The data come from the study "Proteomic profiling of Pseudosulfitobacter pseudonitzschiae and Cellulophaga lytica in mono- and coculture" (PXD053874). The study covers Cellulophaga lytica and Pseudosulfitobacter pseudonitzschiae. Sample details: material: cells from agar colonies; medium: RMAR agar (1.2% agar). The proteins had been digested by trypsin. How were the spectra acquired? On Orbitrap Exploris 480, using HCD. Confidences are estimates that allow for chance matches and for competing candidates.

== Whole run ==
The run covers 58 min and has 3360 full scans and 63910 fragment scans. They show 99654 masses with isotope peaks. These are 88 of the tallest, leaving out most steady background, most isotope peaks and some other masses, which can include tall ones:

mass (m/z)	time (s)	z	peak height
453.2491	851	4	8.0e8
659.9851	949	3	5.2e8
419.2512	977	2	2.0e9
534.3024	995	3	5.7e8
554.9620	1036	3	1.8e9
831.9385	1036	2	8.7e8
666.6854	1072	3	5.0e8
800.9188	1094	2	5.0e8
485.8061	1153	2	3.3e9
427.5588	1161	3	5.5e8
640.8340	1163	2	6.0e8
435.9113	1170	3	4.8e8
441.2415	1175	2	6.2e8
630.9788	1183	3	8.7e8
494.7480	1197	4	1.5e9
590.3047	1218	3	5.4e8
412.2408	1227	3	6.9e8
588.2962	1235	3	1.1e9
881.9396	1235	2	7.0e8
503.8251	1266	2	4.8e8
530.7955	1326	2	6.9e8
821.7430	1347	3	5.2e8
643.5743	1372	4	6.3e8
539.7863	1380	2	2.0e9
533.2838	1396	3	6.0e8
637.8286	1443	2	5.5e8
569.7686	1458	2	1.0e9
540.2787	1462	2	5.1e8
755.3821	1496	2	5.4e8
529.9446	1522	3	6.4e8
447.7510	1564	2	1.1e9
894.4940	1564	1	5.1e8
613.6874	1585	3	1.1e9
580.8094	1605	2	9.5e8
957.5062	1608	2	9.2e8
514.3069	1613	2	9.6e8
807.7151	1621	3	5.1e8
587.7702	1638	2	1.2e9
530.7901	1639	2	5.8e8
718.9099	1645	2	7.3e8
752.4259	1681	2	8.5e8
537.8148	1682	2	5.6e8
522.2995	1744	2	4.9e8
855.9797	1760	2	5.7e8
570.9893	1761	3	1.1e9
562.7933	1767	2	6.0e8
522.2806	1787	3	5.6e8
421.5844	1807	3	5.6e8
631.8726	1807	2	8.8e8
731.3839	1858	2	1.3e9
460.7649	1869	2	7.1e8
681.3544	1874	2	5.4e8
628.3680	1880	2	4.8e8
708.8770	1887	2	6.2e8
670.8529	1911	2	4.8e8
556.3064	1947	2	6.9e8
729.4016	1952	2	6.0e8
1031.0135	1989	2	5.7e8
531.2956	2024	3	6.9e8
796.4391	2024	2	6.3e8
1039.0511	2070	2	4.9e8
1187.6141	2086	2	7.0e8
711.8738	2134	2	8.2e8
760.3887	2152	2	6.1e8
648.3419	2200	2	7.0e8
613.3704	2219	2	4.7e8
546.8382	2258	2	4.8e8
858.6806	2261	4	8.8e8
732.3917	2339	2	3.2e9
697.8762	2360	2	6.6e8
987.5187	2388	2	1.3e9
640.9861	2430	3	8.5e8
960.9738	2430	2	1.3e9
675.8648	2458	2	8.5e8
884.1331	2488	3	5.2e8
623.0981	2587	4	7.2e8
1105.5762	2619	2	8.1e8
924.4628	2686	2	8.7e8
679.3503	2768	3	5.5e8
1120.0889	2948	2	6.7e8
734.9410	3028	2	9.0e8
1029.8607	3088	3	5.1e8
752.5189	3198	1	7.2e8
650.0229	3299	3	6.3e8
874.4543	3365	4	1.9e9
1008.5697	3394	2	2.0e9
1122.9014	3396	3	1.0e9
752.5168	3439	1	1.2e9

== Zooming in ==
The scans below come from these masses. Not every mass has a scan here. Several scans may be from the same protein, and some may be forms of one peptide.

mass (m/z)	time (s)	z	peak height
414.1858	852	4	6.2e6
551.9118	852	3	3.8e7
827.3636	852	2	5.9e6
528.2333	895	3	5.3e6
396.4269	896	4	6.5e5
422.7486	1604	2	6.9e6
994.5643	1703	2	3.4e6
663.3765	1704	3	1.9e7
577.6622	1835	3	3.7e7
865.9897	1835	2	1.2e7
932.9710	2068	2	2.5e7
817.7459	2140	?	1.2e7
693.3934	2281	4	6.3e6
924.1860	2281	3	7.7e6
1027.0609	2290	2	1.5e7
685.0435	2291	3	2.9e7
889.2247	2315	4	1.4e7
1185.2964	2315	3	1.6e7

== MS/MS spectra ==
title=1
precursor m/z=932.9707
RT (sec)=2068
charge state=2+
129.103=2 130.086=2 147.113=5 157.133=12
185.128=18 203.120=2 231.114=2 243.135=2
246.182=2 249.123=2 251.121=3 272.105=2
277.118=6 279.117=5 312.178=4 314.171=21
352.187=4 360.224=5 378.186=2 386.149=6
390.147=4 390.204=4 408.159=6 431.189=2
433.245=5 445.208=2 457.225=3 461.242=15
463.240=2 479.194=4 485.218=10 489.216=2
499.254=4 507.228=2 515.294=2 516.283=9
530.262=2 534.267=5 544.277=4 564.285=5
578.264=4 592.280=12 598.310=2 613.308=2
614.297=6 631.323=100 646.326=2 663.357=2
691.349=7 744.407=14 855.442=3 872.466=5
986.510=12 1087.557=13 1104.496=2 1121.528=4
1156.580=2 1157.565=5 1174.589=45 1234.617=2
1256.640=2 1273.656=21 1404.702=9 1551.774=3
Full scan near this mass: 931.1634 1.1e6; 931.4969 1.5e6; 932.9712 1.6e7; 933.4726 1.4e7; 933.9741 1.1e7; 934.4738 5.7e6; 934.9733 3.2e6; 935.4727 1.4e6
Candidates, best first:
* ALEFMVSTNQLPC[+71.0371]NVK | 0.90
Source protein: Beta-Ala-His dipeptidase (Celly_1612, F0RA92)
Fragment annotation: y(1)-H2O+ at 129.103; y(1)-NH3+ at 130.086; y(1)+ at 147.113; a(2)+ at 157.133; b(2)+ at 185.128; int. MV-CO at 203.120; int. MV at 231.114; int. LE at 243.135; y(2)+ at 246.182; int. EF-CO at 249.123; int. FM-CO at 251.121; int. PC[+71.0371] at 272.105; int. EF at 277.118; int. FM at 279.117; b(3)+ at 314.171; y(3)+ at 360.224; int. FMV at 378.186; int. PC[+71.0371]N at 386.149; int. EFM-H2O at 390.147; int. LEF at 390.204; int. EFM at 408.159; int. STNQ at 431.189; a(4)+ at 433.245; b(4)+ at 461.242; int. PC[+71.0371]NV at 485.218; int. EFMV at 507.228; y(4)+ at 534.267; y(9)++ at 544.277; a(5)+ at 564.285; b(5)+ at 592.280; y(5)-NH3+ at 614.297; y(5)+ at 631.323; a(6)+ at 663.357; b(6)+ at 691.349; y(6)+ at 744.407; y(7)-NH3+ at 855.442; y(7)+ at 872.466; y(8)+ at 986.510; y(9)+ at 1087.557; b(10)-NH3+ at 1104.496; b(10)+ at 1121.528; y(10)-H2O+ at 1156.580; y(10)-NH3+ at 1157.565; y(10)+ at 1174.589; b(11)+ at 1234.617; y(11)-NH3+ at 1256.640; y(11)+ at 1273.656; y(12)+ at 1404.702; y(13)+ at 1551.774

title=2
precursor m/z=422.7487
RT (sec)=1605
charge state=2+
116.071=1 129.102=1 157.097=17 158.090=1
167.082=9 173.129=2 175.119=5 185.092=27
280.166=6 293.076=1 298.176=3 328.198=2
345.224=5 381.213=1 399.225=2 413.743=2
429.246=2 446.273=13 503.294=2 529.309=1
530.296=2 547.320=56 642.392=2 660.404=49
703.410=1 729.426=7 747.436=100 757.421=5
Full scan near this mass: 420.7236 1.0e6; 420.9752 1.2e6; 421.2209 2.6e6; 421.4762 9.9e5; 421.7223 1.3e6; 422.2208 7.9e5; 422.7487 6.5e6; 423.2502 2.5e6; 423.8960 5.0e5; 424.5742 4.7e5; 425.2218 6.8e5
Candidates, best first:
* PSITTGLR | 0.99
Source protein: Beta-Ala-His dipeptidase (Celly_1612, F0RA92)
Fragment annotation: a(2)+ at 157.097; y(1)-NH3+ at 158.090; b(2)-H2O+ at 167.082; y(1)+ at 175.119; b(2)+ at 185.092; b(3)-H2O+ at 280.166; b(3)+ at 298.176; y(3)-NH3+ at 328.198; y(3)+ at 345.224; b(4)-H2O+ at 381.213; b(4)+ at 399.225; parent-H2O++ at 413.743; y(4)-NH3+ at 429.246; y(4)+ at 446.273; y(5)-H2O+ at 529.309; y(5)-NH3+ at 530.296; y(5)+ at 547.320; y(6)-H2O+ at 642.392; y(6)+ at 660.404; y(7)-H2O+ at 729.426; y(7)+ at 747.436

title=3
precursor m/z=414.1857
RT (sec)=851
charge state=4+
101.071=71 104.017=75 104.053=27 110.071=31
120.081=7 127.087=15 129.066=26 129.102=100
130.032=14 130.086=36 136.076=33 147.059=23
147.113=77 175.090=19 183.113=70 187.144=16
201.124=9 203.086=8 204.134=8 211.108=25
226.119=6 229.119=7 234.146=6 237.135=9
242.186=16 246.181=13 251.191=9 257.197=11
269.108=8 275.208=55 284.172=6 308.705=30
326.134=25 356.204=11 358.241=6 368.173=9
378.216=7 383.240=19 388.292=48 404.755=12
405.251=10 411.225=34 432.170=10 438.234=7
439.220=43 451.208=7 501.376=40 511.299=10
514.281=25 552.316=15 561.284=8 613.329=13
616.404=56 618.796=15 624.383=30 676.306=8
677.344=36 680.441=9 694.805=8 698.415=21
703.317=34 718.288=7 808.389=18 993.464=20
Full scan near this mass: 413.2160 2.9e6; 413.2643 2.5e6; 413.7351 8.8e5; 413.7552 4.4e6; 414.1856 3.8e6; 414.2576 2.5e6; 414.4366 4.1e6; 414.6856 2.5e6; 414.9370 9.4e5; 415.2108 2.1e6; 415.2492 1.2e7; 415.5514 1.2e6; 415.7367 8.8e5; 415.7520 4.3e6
Candidates, best first:
* GAC[+71.0371]DDKGQMYMHVK | 0.90
Source protein: Beta-Ala-His dipeptidase (Celly_1612, F0RA92)
Fragment annotation: a(2)+ at 101.071; immonium M at 104.053; immonium H at 110.071; b(2)+ at 129.066; y(1)-H2O+ at 129.102; y(1)-NH3+ at 130.086; immonium Y at 136.076; y(1)+ at 147.113; y(2)+ at 246.181; int. MHV at 368.173; y(3)+ at 383.240; int. YMH at 432.170; y(11)+++ at 451.208; y(4)+ at 514.281; y(9)++ at 561.284; y(10)++ at 618.796; y(11)++ at 676.306; y(5)+ at 677.344; b(7)+ at 718.288; y(6)+ at 808.389; y(8)+ at 993.464

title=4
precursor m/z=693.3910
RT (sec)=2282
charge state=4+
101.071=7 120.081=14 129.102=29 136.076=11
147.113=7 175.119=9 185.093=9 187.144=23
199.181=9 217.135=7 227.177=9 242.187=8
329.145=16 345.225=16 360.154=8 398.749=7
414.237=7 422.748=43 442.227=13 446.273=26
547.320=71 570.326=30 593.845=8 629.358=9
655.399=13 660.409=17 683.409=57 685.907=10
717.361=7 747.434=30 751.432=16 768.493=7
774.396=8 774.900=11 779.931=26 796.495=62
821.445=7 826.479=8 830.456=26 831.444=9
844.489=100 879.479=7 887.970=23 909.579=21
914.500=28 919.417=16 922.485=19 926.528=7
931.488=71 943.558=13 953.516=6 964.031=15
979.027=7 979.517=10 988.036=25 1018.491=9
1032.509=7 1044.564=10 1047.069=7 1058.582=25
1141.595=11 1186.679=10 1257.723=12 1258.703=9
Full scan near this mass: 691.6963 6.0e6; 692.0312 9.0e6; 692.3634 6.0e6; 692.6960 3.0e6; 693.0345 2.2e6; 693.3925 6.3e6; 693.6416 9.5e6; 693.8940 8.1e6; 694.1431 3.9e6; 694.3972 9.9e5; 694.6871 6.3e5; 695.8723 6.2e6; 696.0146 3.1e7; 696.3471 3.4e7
Relative to scan 2, the neutral mass is about 1926.05 Da heavier. Shared peaks include that scan's y(1)+, y(3)+, y(4)+, y(5)+, y(6)+ and y(7)+.
Candidates, best first:
* LKNDVILISDTGMIAKDVPSITTGLR | 0.99
Source protein: Beta-Ala-His dipeptidase (Celly_1612, F0RA92)
Fragment annotation: y(1)+ at 175.119; int. PS at 185.093; int. IL-CO at 199.181; int. IL at 227.177; b(2)+ at 242.187; int. NDV at 329.145; y(3)+ at 345.225; b(7)++ at 398.749; y(8)-NH3++ at 414.237; y(8)++ at 422.748; int. NDVI at 442.227; y(4)+ at 446.273; y(5)+ at 547.320; b(5)+ at 570.326; y(11)++ at 593.845; y(12)++ at 629.358; y(6)+ at 660.409; b(6)+ at 683.409; y(13)++ at 685.907; y(7)+ at 747.434; y(14)++ at 751.432; y(15)++ at 779.931; b(7)+ at 796.495; y(16)-H2O++ at 821.445; y(8)-H2O+ at 826.479; y(16)++ at 830.456; y(8)+ at 844.489; y(17)++ at 887.970; b(8)+ at 909.579; b(17)++ at 914.500; y(18)-H2O++ at 922.485; y(9)-NH3+ at 926.528; y(18)++ at 931.488; y(9)+ at 943.558; b(18)++ at 964.031; y(19)-H2O++ at 979.027; y(19)-NH3++ at 979.517; y(19)++ at 988.036; y(20)++ at 1044.564; b(20)-H2O++ at 1047.069; y(10)+ at 1058.582; y(11)+ at 1186.679; y(12)+ at 1257.723

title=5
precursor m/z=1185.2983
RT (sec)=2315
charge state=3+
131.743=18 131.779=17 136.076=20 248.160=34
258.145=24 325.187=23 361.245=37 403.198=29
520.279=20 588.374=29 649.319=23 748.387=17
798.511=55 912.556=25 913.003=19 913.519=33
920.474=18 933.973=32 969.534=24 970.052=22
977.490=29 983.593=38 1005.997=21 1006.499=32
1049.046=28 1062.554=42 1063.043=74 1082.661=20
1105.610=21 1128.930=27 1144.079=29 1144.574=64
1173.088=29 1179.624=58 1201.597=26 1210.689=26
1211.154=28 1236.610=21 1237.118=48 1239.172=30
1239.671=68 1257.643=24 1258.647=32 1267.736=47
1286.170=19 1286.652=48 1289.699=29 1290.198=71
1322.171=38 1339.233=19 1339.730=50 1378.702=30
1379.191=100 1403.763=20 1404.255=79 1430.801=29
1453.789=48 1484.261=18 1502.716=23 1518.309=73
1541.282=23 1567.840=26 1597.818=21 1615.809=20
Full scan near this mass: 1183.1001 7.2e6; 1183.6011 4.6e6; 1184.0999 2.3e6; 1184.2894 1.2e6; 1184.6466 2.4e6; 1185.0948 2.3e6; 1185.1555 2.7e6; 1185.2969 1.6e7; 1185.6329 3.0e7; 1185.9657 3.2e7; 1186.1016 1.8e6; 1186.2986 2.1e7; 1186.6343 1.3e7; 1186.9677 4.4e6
Candidates, best first:
* GLSYVEVEVTGPNRDLHSGLYGGAVANPINILTK | 0.99
Source protein: Beta-Ala-His dipeptidase (Celly_1612, F0RA92)
Fragment annotation: immonium Y at 136.076; y(2)+ at 248.160; b(3)+ at 258.145; int. NPI at 325.187; y(3)+ at 361.245; b(4)-H2O+ at 403.198; b(5)+ at 520.279; y(5)+ at 588.374; b(6)+ at 649.319; b(7)+ at 748.387; y(7)+ at 798.511; y(8)+ at 912.556; y(18)++ at 913.003; b(17)++ at 933.973; y(19)++ at 969.534; b(18)++ at 977.490; y(9)+ at 983.593; b(19)++ at 1005.997; b(19)++ isotope at 1006.499; b(20)++ at 1062.554; y(10)+ at 1082.661; b(21)++ at 1144.079; b(21)++ isotope at 1144.574; parent-NH3+++ at 1179.624; b(24)++ at 1236.610; b(24)++ isotope at 1237.118; y(24)++ at 1239.172; y(24)++ isotope at 1239.671; y(13)+ at 1267.736; b(25)++ at 1286.170; y(25)++ at 1289.699; y(25)++ isotope at 1290.198; y(26)++ at 1339.233; y(26)++ isotope at 1339.730; b(27)++ at 1378.702; y(27)++ at 1403.763; y(14)+ at 1430.801

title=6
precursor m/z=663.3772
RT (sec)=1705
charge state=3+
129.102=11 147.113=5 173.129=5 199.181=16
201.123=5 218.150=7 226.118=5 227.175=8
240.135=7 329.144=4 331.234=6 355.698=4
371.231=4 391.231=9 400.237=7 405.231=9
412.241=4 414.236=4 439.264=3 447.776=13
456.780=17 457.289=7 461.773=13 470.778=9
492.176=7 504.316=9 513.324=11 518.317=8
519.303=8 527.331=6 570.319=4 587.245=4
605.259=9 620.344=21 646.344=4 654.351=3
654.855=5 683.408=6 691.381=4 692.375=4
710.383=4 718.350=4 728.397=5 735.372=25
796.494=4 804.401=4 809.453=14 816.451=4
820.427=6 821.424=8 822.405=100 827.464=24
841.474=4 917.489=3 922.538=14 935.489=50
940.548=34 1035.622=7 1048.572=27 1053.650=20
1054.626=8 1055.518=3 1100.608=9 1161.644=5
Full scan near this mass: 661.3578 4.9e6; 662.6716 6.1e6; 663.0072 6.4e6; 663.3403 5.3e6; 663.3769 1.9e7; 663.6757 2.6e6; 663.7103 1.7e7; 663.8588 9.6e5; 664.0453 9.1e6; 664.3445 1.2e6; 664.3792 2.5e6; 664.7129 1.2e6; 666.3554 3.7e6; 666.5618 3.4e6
Candidates, best first:
* EKLKNDVILISDTGMIAK | 0.99
Source protein: Beta-Ala-His dipeptidase (Celly_1612, F0RA92)
Fragment annotation: y(1)-H2O+ at 129.102; y(1)+ at 147.113; int. IL-CO at 199.181; y(2)-NH3+ at 201.123; y(2)+ at 218.150; int. IL at 227.175; b(2)-H2O+ at 240.135; int. NDV at 329.144; y(3)+ at 331.234; b(6)-H2O++ at 355.698; b(3)+ at 371.231; b(7)-H2O++ at 405.231; b(7)++ at 414.236; b(8)-H2O++ at 461.773; b(8)++ at 470.778; b(9)-H2O++ at 518.317; y(5)+ at 519.303; y(6)+ at 620.344; b(6)-H2O+ at 710.383; y(7)-NH3+ at 718.350; b(6)+ at 728.397; y(7)+ at 735.372; y(8)-H2O+ at 804.401; y(15)++ at 809.453; y(8)+ at 822.405; b(7)+ at 827.464; y(9)-H2O+ at 917.489; b(8)-H2O+ at 922.538; y(9)+ at 935.489; b(8)+ at 940.548; b(9)-H2O+ at 1035.622; y(10)+ at 1048.572; y(11)+ at 1161.644

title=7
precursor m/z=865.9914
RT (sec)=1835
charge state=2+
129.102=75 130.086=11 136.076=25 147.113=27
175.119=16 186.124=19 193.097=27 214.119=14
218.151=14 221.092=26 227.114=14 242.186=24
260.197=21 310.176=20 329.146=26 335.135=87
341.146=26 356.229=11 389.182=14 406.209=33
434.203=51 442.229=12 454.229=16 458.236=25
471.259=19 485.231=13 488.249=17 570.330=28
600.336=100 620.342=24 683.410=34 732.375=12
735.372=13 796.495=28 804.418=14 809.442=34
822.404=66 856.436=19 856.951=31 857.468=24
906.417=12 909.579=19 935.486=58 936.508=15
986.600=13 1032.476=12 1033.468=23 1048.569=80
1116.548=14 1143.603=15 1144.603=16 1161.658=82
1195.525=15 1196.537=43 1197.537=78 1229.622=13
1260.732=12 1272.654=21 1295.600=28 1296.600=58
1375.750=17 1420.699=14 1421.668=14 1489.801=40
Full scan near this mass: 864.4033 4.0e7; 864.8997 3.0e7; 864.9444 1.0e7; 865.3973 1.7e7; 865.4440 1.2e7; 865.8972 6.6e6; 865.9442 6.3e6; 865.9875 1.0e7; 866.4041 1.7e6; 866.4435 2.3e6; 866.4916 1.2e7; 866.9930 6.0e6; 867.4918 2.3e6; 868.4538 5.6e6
Relative to scan 6, this peptide measures about 257.14 Da lighter. Shared peaks include that scan's y(2)+, y(6)+, y(7)+, y(8)+, y(9)+, y(10)+, y(11)+ and y(15)++. Shifted by that mass: that scan's b(6)+ to 471.259 (b(4)+ here), b(7)+ to 570.330 (b(5)+ here), b(8)+ to 683.410 (b(6)+ here).
Candidates, best first:
* LKNDVILISDTGMIAK | 0.99
Source protein: Beta-Ala-His dipeptidase (Celly_1612, F0RA92)
Fragment annotation: y(1)-H2O+ at 129.102; y(1)-NH3+ at 130.086; y(1)+ at 147.113; y(2)+ at 218.151; b(2)+ at 242.186; int. NDV at 329.146; b(3)+ at 356.229; int. NDVI at 442.229; b(4)-NH3+ at 454.229; b(4)+ at 471.259; b(5)+ at 570.330; y(6)+ at 620.342; b(6)+ at 683.410; y(7)+ at 735.372; b(7)+ at 796.495; y(15)++ at 809.442; y(8)+ at 822.404; parent-NH3++ at 857.468; b(8)+ at 909.579; y(9)+ at 935.486; y(10)+ at 1048.569; y(11)+ at 1161.658; y(12)+ at 1260.732; y(13)+ at 1375.750; y(14)+ at 1489.801
Further peaks fit a co-eluting peptide: GYNVVYDDAMPQDLK/2 at m/z 864.41, with b(2)+ at 221.092; y(2)+ at 260.197; b(3)+ at 335.135; b(4)+ at 434.203; y(5)+ at 600.336; y(9)+ at 1032.476; y(10)+ at 1195.525

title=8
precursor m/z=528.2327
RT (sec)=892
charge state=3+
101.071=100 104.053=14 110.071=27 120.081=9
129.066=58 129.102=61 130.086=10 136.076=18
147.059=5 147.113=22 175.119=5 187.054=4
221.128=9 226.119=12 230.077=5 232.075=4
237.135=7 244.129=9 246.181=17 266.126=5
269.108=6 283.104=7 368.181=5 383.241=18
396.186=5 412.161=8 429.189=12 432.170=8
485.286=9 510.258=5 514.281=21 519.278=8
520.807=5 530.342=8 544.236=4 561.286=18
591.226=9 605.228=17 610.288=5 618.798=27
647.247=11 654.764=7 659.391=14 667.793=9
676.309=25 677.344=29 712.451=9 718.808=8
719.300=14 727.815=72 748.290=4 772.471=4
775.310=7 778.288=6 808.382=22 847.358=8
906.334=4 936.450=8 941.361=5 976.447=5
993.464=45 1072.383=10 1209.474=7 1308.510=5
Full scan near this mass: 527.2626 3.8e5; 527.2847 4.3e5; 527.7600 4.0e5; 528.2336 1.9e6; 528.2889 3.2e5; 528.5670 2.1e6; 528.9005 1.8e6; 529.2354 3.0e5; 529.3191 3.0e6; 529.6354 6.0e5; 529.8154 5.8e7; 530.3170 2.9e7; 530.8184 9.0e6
Against scan 3, this peptide measures about 71.04 Da lighter. Shared peaks include scan 3's y(3)+, y(4)+, y(5)+, y(6)+, y(8)+, y(9)++, y(10)++ and y(11)++. Moved by the same mass: that scan's b(7)+ to 647.247.
Candidates, best first:
* GACDDKGQMYMHVK | 0.90
Source protein: Beta-Ala-His dipeptidase (Celly_1612, F0RA92)
Fragment annotation: a(2)+ at 101.071; immonium M at 104.053; immonium H at 110.071; b(2)+ at 129.066; y(1)-H2O+ at 129.102; y(1)-NH3+ at 130.086; immonium Y at 136.076; y(1)+ at 147.113; b(3)+ at 232.075; int. HV at 237.135; int. DK at 244.129; y(2)+ at 246.181; int. MH at 269.108; y(3)+ at 383.241; y(6)-NH3++ at 396.186; int. YMH at 432.170; y(4)+ at 514.281; y(9)++ at 561.286; y(10)-NH3++ at 610.288; y(10)++ at 618.798; b(7)+ at 647.247; y(11)-NH3++ at 667.793; y(11)++ at 676.309; y(5)+ at 677.344; y(12)-H2O++ at 718.808; y(12)-NH3++ at 719.300; y(12)++ at 727.815; b(8)+ at 775.310; y(6)+ at 808.382; y(7)+ at 936.450; y(8)-NH3+ at 976.447; y(8)+ at 993.464

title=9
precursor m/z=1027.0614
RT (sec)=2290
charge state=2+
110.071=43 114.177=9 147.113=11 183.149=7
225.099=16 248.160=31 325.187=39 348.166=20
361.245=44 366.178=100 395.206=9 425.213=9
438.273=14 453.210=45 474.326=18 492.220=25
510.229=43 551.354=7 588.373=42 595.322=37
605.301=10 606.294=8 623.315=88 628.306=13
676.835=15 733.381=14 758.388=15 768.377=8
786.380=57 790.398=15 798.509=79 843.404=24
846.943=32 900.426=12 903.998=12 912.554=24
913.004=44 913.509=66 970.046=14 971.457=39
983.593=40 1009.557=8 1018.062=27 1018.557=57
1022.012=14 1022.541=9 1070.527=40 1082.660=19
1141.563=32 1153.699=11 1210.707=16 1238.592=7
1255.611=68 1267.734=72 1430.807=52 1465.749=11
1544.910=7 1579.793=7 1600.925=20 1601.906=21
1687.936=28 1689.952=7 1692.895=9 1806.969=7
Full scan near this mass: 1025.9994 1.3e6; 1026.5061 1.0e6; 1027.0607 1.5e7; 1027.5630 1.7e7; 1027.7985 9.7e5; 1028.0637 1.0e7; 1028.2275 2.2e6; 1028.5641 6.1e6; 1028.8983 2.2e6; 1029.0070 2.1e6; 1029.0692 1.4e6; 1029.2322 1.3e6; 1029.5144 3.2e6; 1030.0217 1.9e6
Against scan 5, this peptide measures about 1500.76 Da lighter. The peaks in common include scan 5's y(5)+, y(7)+, y(8)+, y(9)+, y(10)+, y(13)+, y(14)+ and y(18)++. Shifted by that mass, divided by the ion's charge: scan 5's b(27)++ to 628.306 (b(13)++ here).
Candidates, best first:
* DLHSGLYGGAVANPINILTK | 0.99
Source protein: Beta-Ala-His dipeptidase (Celly_1612, F0RA92)
Fragment annotation: immonium H at 110.071; y(1)+ at 147.113; int. HS at 225.099; y(2)+ at 248.160; int. NPI at 325.187; b(3)-H2O+ at 348.166; y(3)+ at 361.245; b(3)+ at 366.178; int. LHSG at 395.206; a(4)+ at 425.213; int. PINI at 438.273; b(4)+ at 453.210; y(4)+ at 474.326; b(5)-H2O+ at 492.220; b(5)+ at 510.229; int. PINIL at 551.354; y(5)+ at 588.373; a(6)+ at 595.322; b(6)-H2O+ at 605.301; b(6)+ at 623.315; b(13)++ at 628.306; b(14)++ at 676.835; b(15)++ at 733.381; a(7)+ at 758.388; b(7)-H2O+ at 768.377; b(7)+ at 786.380; b(16)++ at 790.398; y(7)+ at 798.509; b(8)+ at 843.404; b(17)++ at 846.943; b(9)+ at 900.426; y(18)-H2O++ at 903.998; y(8)+ at 912.554; y(18)++ at 913.004; y(18)++ isotope at 913.509; b(10)+ at 971.457; y(9)+ at 983.593; parent-H2O++ at 1018.062; parent-NH3++ at 1018.557; b(11)+ at 1070.527; y(10)+ at 1082.660; b(12)+ at 1141.563; y(11)+ at 1153.699; y(12)+ at 1210.707; b(13)-NH3+ at 1238.592; b(13)+ at 1255.611; y(13)+ at 1267.734; y(14)+ at 1430.807; b(15)+ at 1465.749; b(16)+ at 1579.793; y(16)+ at 1600.925; y(17)+ at 1687.936; b(17)+ at 1692.895; y(18)-H2O+ at 1806.969

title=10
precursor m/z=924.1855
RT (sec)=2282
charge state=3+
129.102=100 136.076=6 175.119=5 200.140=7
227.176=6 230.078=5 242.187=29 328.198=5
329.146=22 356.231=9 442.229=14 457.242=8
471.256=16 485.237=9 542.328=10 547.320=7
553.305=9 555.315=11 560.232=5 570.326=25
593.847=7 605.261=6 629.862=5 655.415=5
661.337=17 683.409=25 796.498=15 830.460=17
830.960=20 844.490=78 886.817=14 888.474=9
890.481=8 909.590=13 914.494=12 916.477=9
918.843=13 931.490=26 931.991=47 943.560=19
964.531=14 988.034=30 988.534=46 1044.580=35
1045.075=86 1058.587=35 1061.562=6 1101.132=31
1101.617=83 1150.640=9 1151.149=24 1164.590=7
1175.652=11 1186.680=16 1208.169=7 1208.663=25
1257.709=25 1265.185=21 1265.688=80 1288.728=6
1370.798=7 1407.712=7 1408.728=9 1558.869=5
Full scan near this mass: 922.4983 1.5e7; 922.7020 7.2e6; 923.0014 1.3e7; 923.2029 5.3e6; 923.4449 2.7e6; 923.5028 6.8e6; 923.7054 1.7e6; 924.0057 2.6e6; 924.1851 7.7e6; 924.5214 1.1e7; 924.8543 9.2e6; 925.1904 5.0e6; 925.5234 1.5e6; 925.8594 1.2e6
Same neutral mass as scan 4, at another charge and at about the same time. The peaks in common include that scan's y(10)+, y(11)+, y(11)++, y(12)+, y(16)++, y(18)++, y(19)++ and y(20)++.
Candidates, best first:
* LKNDVILISDTGMIAKDVPSITTGLR | 0.99
Source protein: Beta-Ala-His dipeptidase (Celly_1612, F0RA92)
Fragment annotation: y(1)+ at 175.119; int. AK at 200.140; int. IL at 227.176; int. ND at 230.078; b(2)+ at 242.187; y(3)-NH3+ at 328.198; int. NDV at 329.146; b(3)+ at 356.231; int. NDVI at 442.229; int. KNDV at 457.242; b(4)+ at 471.256; a(5)+ at 542.328; y(5)+ at 547.320; b(5)-NH3+ at 553.305; b(5)+ at 570.326; y(11)++ at 593.847; a(6)+ at 655.415; b(6)+ at 683.409; b(7)+ at 796.498; y(16)++ at 830.460; y(16)++ isotope at 830.960; y(8)+ at 844.490; b(8)+ at 909.590; b(17)++ at 914.494; y(18)++ at 931.490; y(18)++ isotope at 931.991; y(9)+ at 943.560; y(19)++ at 988.034; y(19)++ isotope at 988.534; y(20)++ at 1044.580; y(10)+ at 1058.587; y(22)++ at 1150.640; y(11)+ at 1186.680; y(23)++ at 1208.169; y(12)+ at 1257.709; y(24)++ at 1265.185; y(13)+ at 1370.798; y(15)+ at 1558.869

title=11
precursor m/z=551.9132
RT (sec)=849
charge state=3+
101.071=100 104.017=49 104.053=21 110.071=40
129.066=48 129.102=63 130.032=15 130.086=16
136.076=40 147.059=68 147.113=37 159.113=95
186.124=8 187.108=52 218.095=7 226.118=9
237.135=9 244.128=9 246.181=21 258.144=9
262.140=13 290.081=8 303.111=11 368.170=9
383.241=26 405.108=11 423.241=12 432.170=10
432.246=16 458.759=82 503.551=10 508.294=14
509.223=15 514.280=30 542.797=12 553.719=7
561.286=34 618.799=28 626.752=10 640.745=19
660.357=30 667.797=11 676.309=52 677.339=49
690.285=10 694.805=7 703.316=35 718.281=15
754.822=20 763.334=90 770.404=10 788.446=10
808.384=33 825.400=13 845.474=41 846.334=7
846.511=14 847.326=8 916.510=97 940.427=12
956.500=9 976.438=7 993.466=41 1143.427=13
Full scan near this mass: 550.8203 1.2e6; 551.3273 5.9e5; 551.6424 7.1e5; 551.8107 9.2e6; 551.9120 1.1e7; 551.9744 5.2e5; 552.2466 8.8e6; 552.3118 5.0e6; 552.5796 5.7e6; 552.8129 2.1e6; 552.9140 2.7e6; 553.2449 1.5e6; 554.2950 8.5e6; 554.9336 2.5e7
Same neutral mass as scan 3, at another charge and at about the same time. Recurring here: that scan's y(3)+, y(4)+, y(5)+, y(6)+, y(8)+, y(9)++, y(10)++ and y(11)++.
Candidates, best first:
* GAC[+71.0371]DDKGQMYMHVK | 0.90
Source protein: Beta-Ala-His dipeptidase (Celly_1612, F0RA92)
Fragment annotation: a(2)+ at 101.071; immonium M at 104.053; immonium H at 110.071; b(2)+ at 129.066; y(1)-H2O+ at 129.102; y(1)-NH3+ at 130.086; immonium Y at 136.076; y(1)+ at 147.113; int. KG at 186.124; int. HV at 237.135; int. DK at 244.128; y(2)+ at 246.181; int. C[+71.0371]D at 290.081; b(3)+ at 303.111; y(3)+ at 383.241; int. C[+71.0371]DD at 405.108; int. YMH at 432.170; y(12)+++ at 509.223; y(4)+ at 514.280; y(9)++ at 561.286; y(10)++ at 618.799; y(11)-NH3++ at 667.797; y(11)++ at 676.309; y(5)+ at 677.339; a(7)+ at 690.285; b(7)+ at 718.281; y(12)-NH3++ at 754.822; y(12)++ at 763.334; y(6)+ at 808.384; b(8)+ at 846.334; y(8)-NH3+ at 976.438; y(8)+ at 993.466
Further peaks fit a co-eluting peptide: SVAGKVEGLDK/2 at m/z 551.81, with b(2)+ at 187.108; b(3)+ at 258.144; y(2)+ at 262.140; y(4)+ at 432.246; y(6)+ at 660.357; y(7)+ at 788.446; y(8)+ at 845.474; y(9)+ at 916.510; b(10)+ at 956.500

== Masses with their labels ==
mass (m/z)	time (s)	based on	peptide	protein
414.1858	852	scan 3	GAC[+71.0371]DDKGQMYMHVK	Beta-Ala-His dipeptidase (F0RA92)
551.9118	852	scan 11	GAC[+71.0371]DDKGQMYMHVK	Beta-Ala-His dipeptidase (F0RA92)
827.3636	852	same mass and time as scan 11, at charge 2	GAC[+71.0371]DDKGQMYMHVK	Beta-Ala-His dipeptidase (F0RA92)
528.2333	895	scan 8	GACDDKGQMYMHVK	Beta-Ala-His dipeptidase (F0RA92)
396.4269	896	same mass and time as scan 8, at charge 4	GACDDKGQMYMHVK	Beta-Ala-His dipeptidase (F0RA92)
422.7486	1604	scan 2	PSITTGLR	Beta-Ala-His dipeptidase (F0RA92)
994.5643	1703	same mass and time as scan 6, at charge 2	EKLKNDVILISDTGMIAK	Beta-Ala-His dipeptidase (F0RA92)
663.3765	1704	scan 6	EKLKNDVILISDTGMIAK	Beta-Ala-His dipeptidase (F0RA92)
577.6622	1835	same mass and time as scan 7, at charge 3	LKNDVILISDTGMIAK	Beta-Ala-His dipeptidase (F0RA92)
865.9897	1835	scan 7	LKNDVILISDTGMIAK	Beta-Ala-His dipeptidase (F0RA92)
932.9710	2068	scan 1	ALEFMVSTNQLPC[+71.0371]NVK	Beta-Ala-His dipeptidase (F0RA92)
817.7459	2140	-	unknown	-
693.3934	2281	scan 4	LKNDVILISDTGMIAKDVPSITTGLR	Beta-Ala-His dipeptidase (F0RA92)
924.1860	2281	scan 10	LKNDVILISDTGMIAKDVPSITTGLR	Beta-Ala-His dipeptidase (F0RA92)
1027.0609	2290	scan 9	DLHSGLYGGAVANPINILTK	Beta-Ala-His dipeptidase (F0RA92)
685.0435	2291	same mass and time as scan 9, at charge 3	DLHSGLYGGAVANPINILTK	Beta-Ala-His dipeptidase (F0RA92)
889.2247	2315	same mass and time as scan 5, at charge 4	GLSYVEVEVTGPNRDLHSGLYGGAVANPINILTK	Beta-Ala-His dipeptidase (F0RA92)
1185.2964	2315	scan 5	GLSYVEVEVTGPNRDLHSGLYGGAVANPINILTK	Beta-Ala-His dipeptidase (F0RA92)

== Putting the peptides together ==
- Scans 1, 2, 3, 4, 5, 6, 7, 8, 9, 10 and 11: 8 peptides of Beta-Ala-His dipeptidase (Celly_1612, F0RA92). These scans cover residues 122-151 and 174-235 of its 462 residues.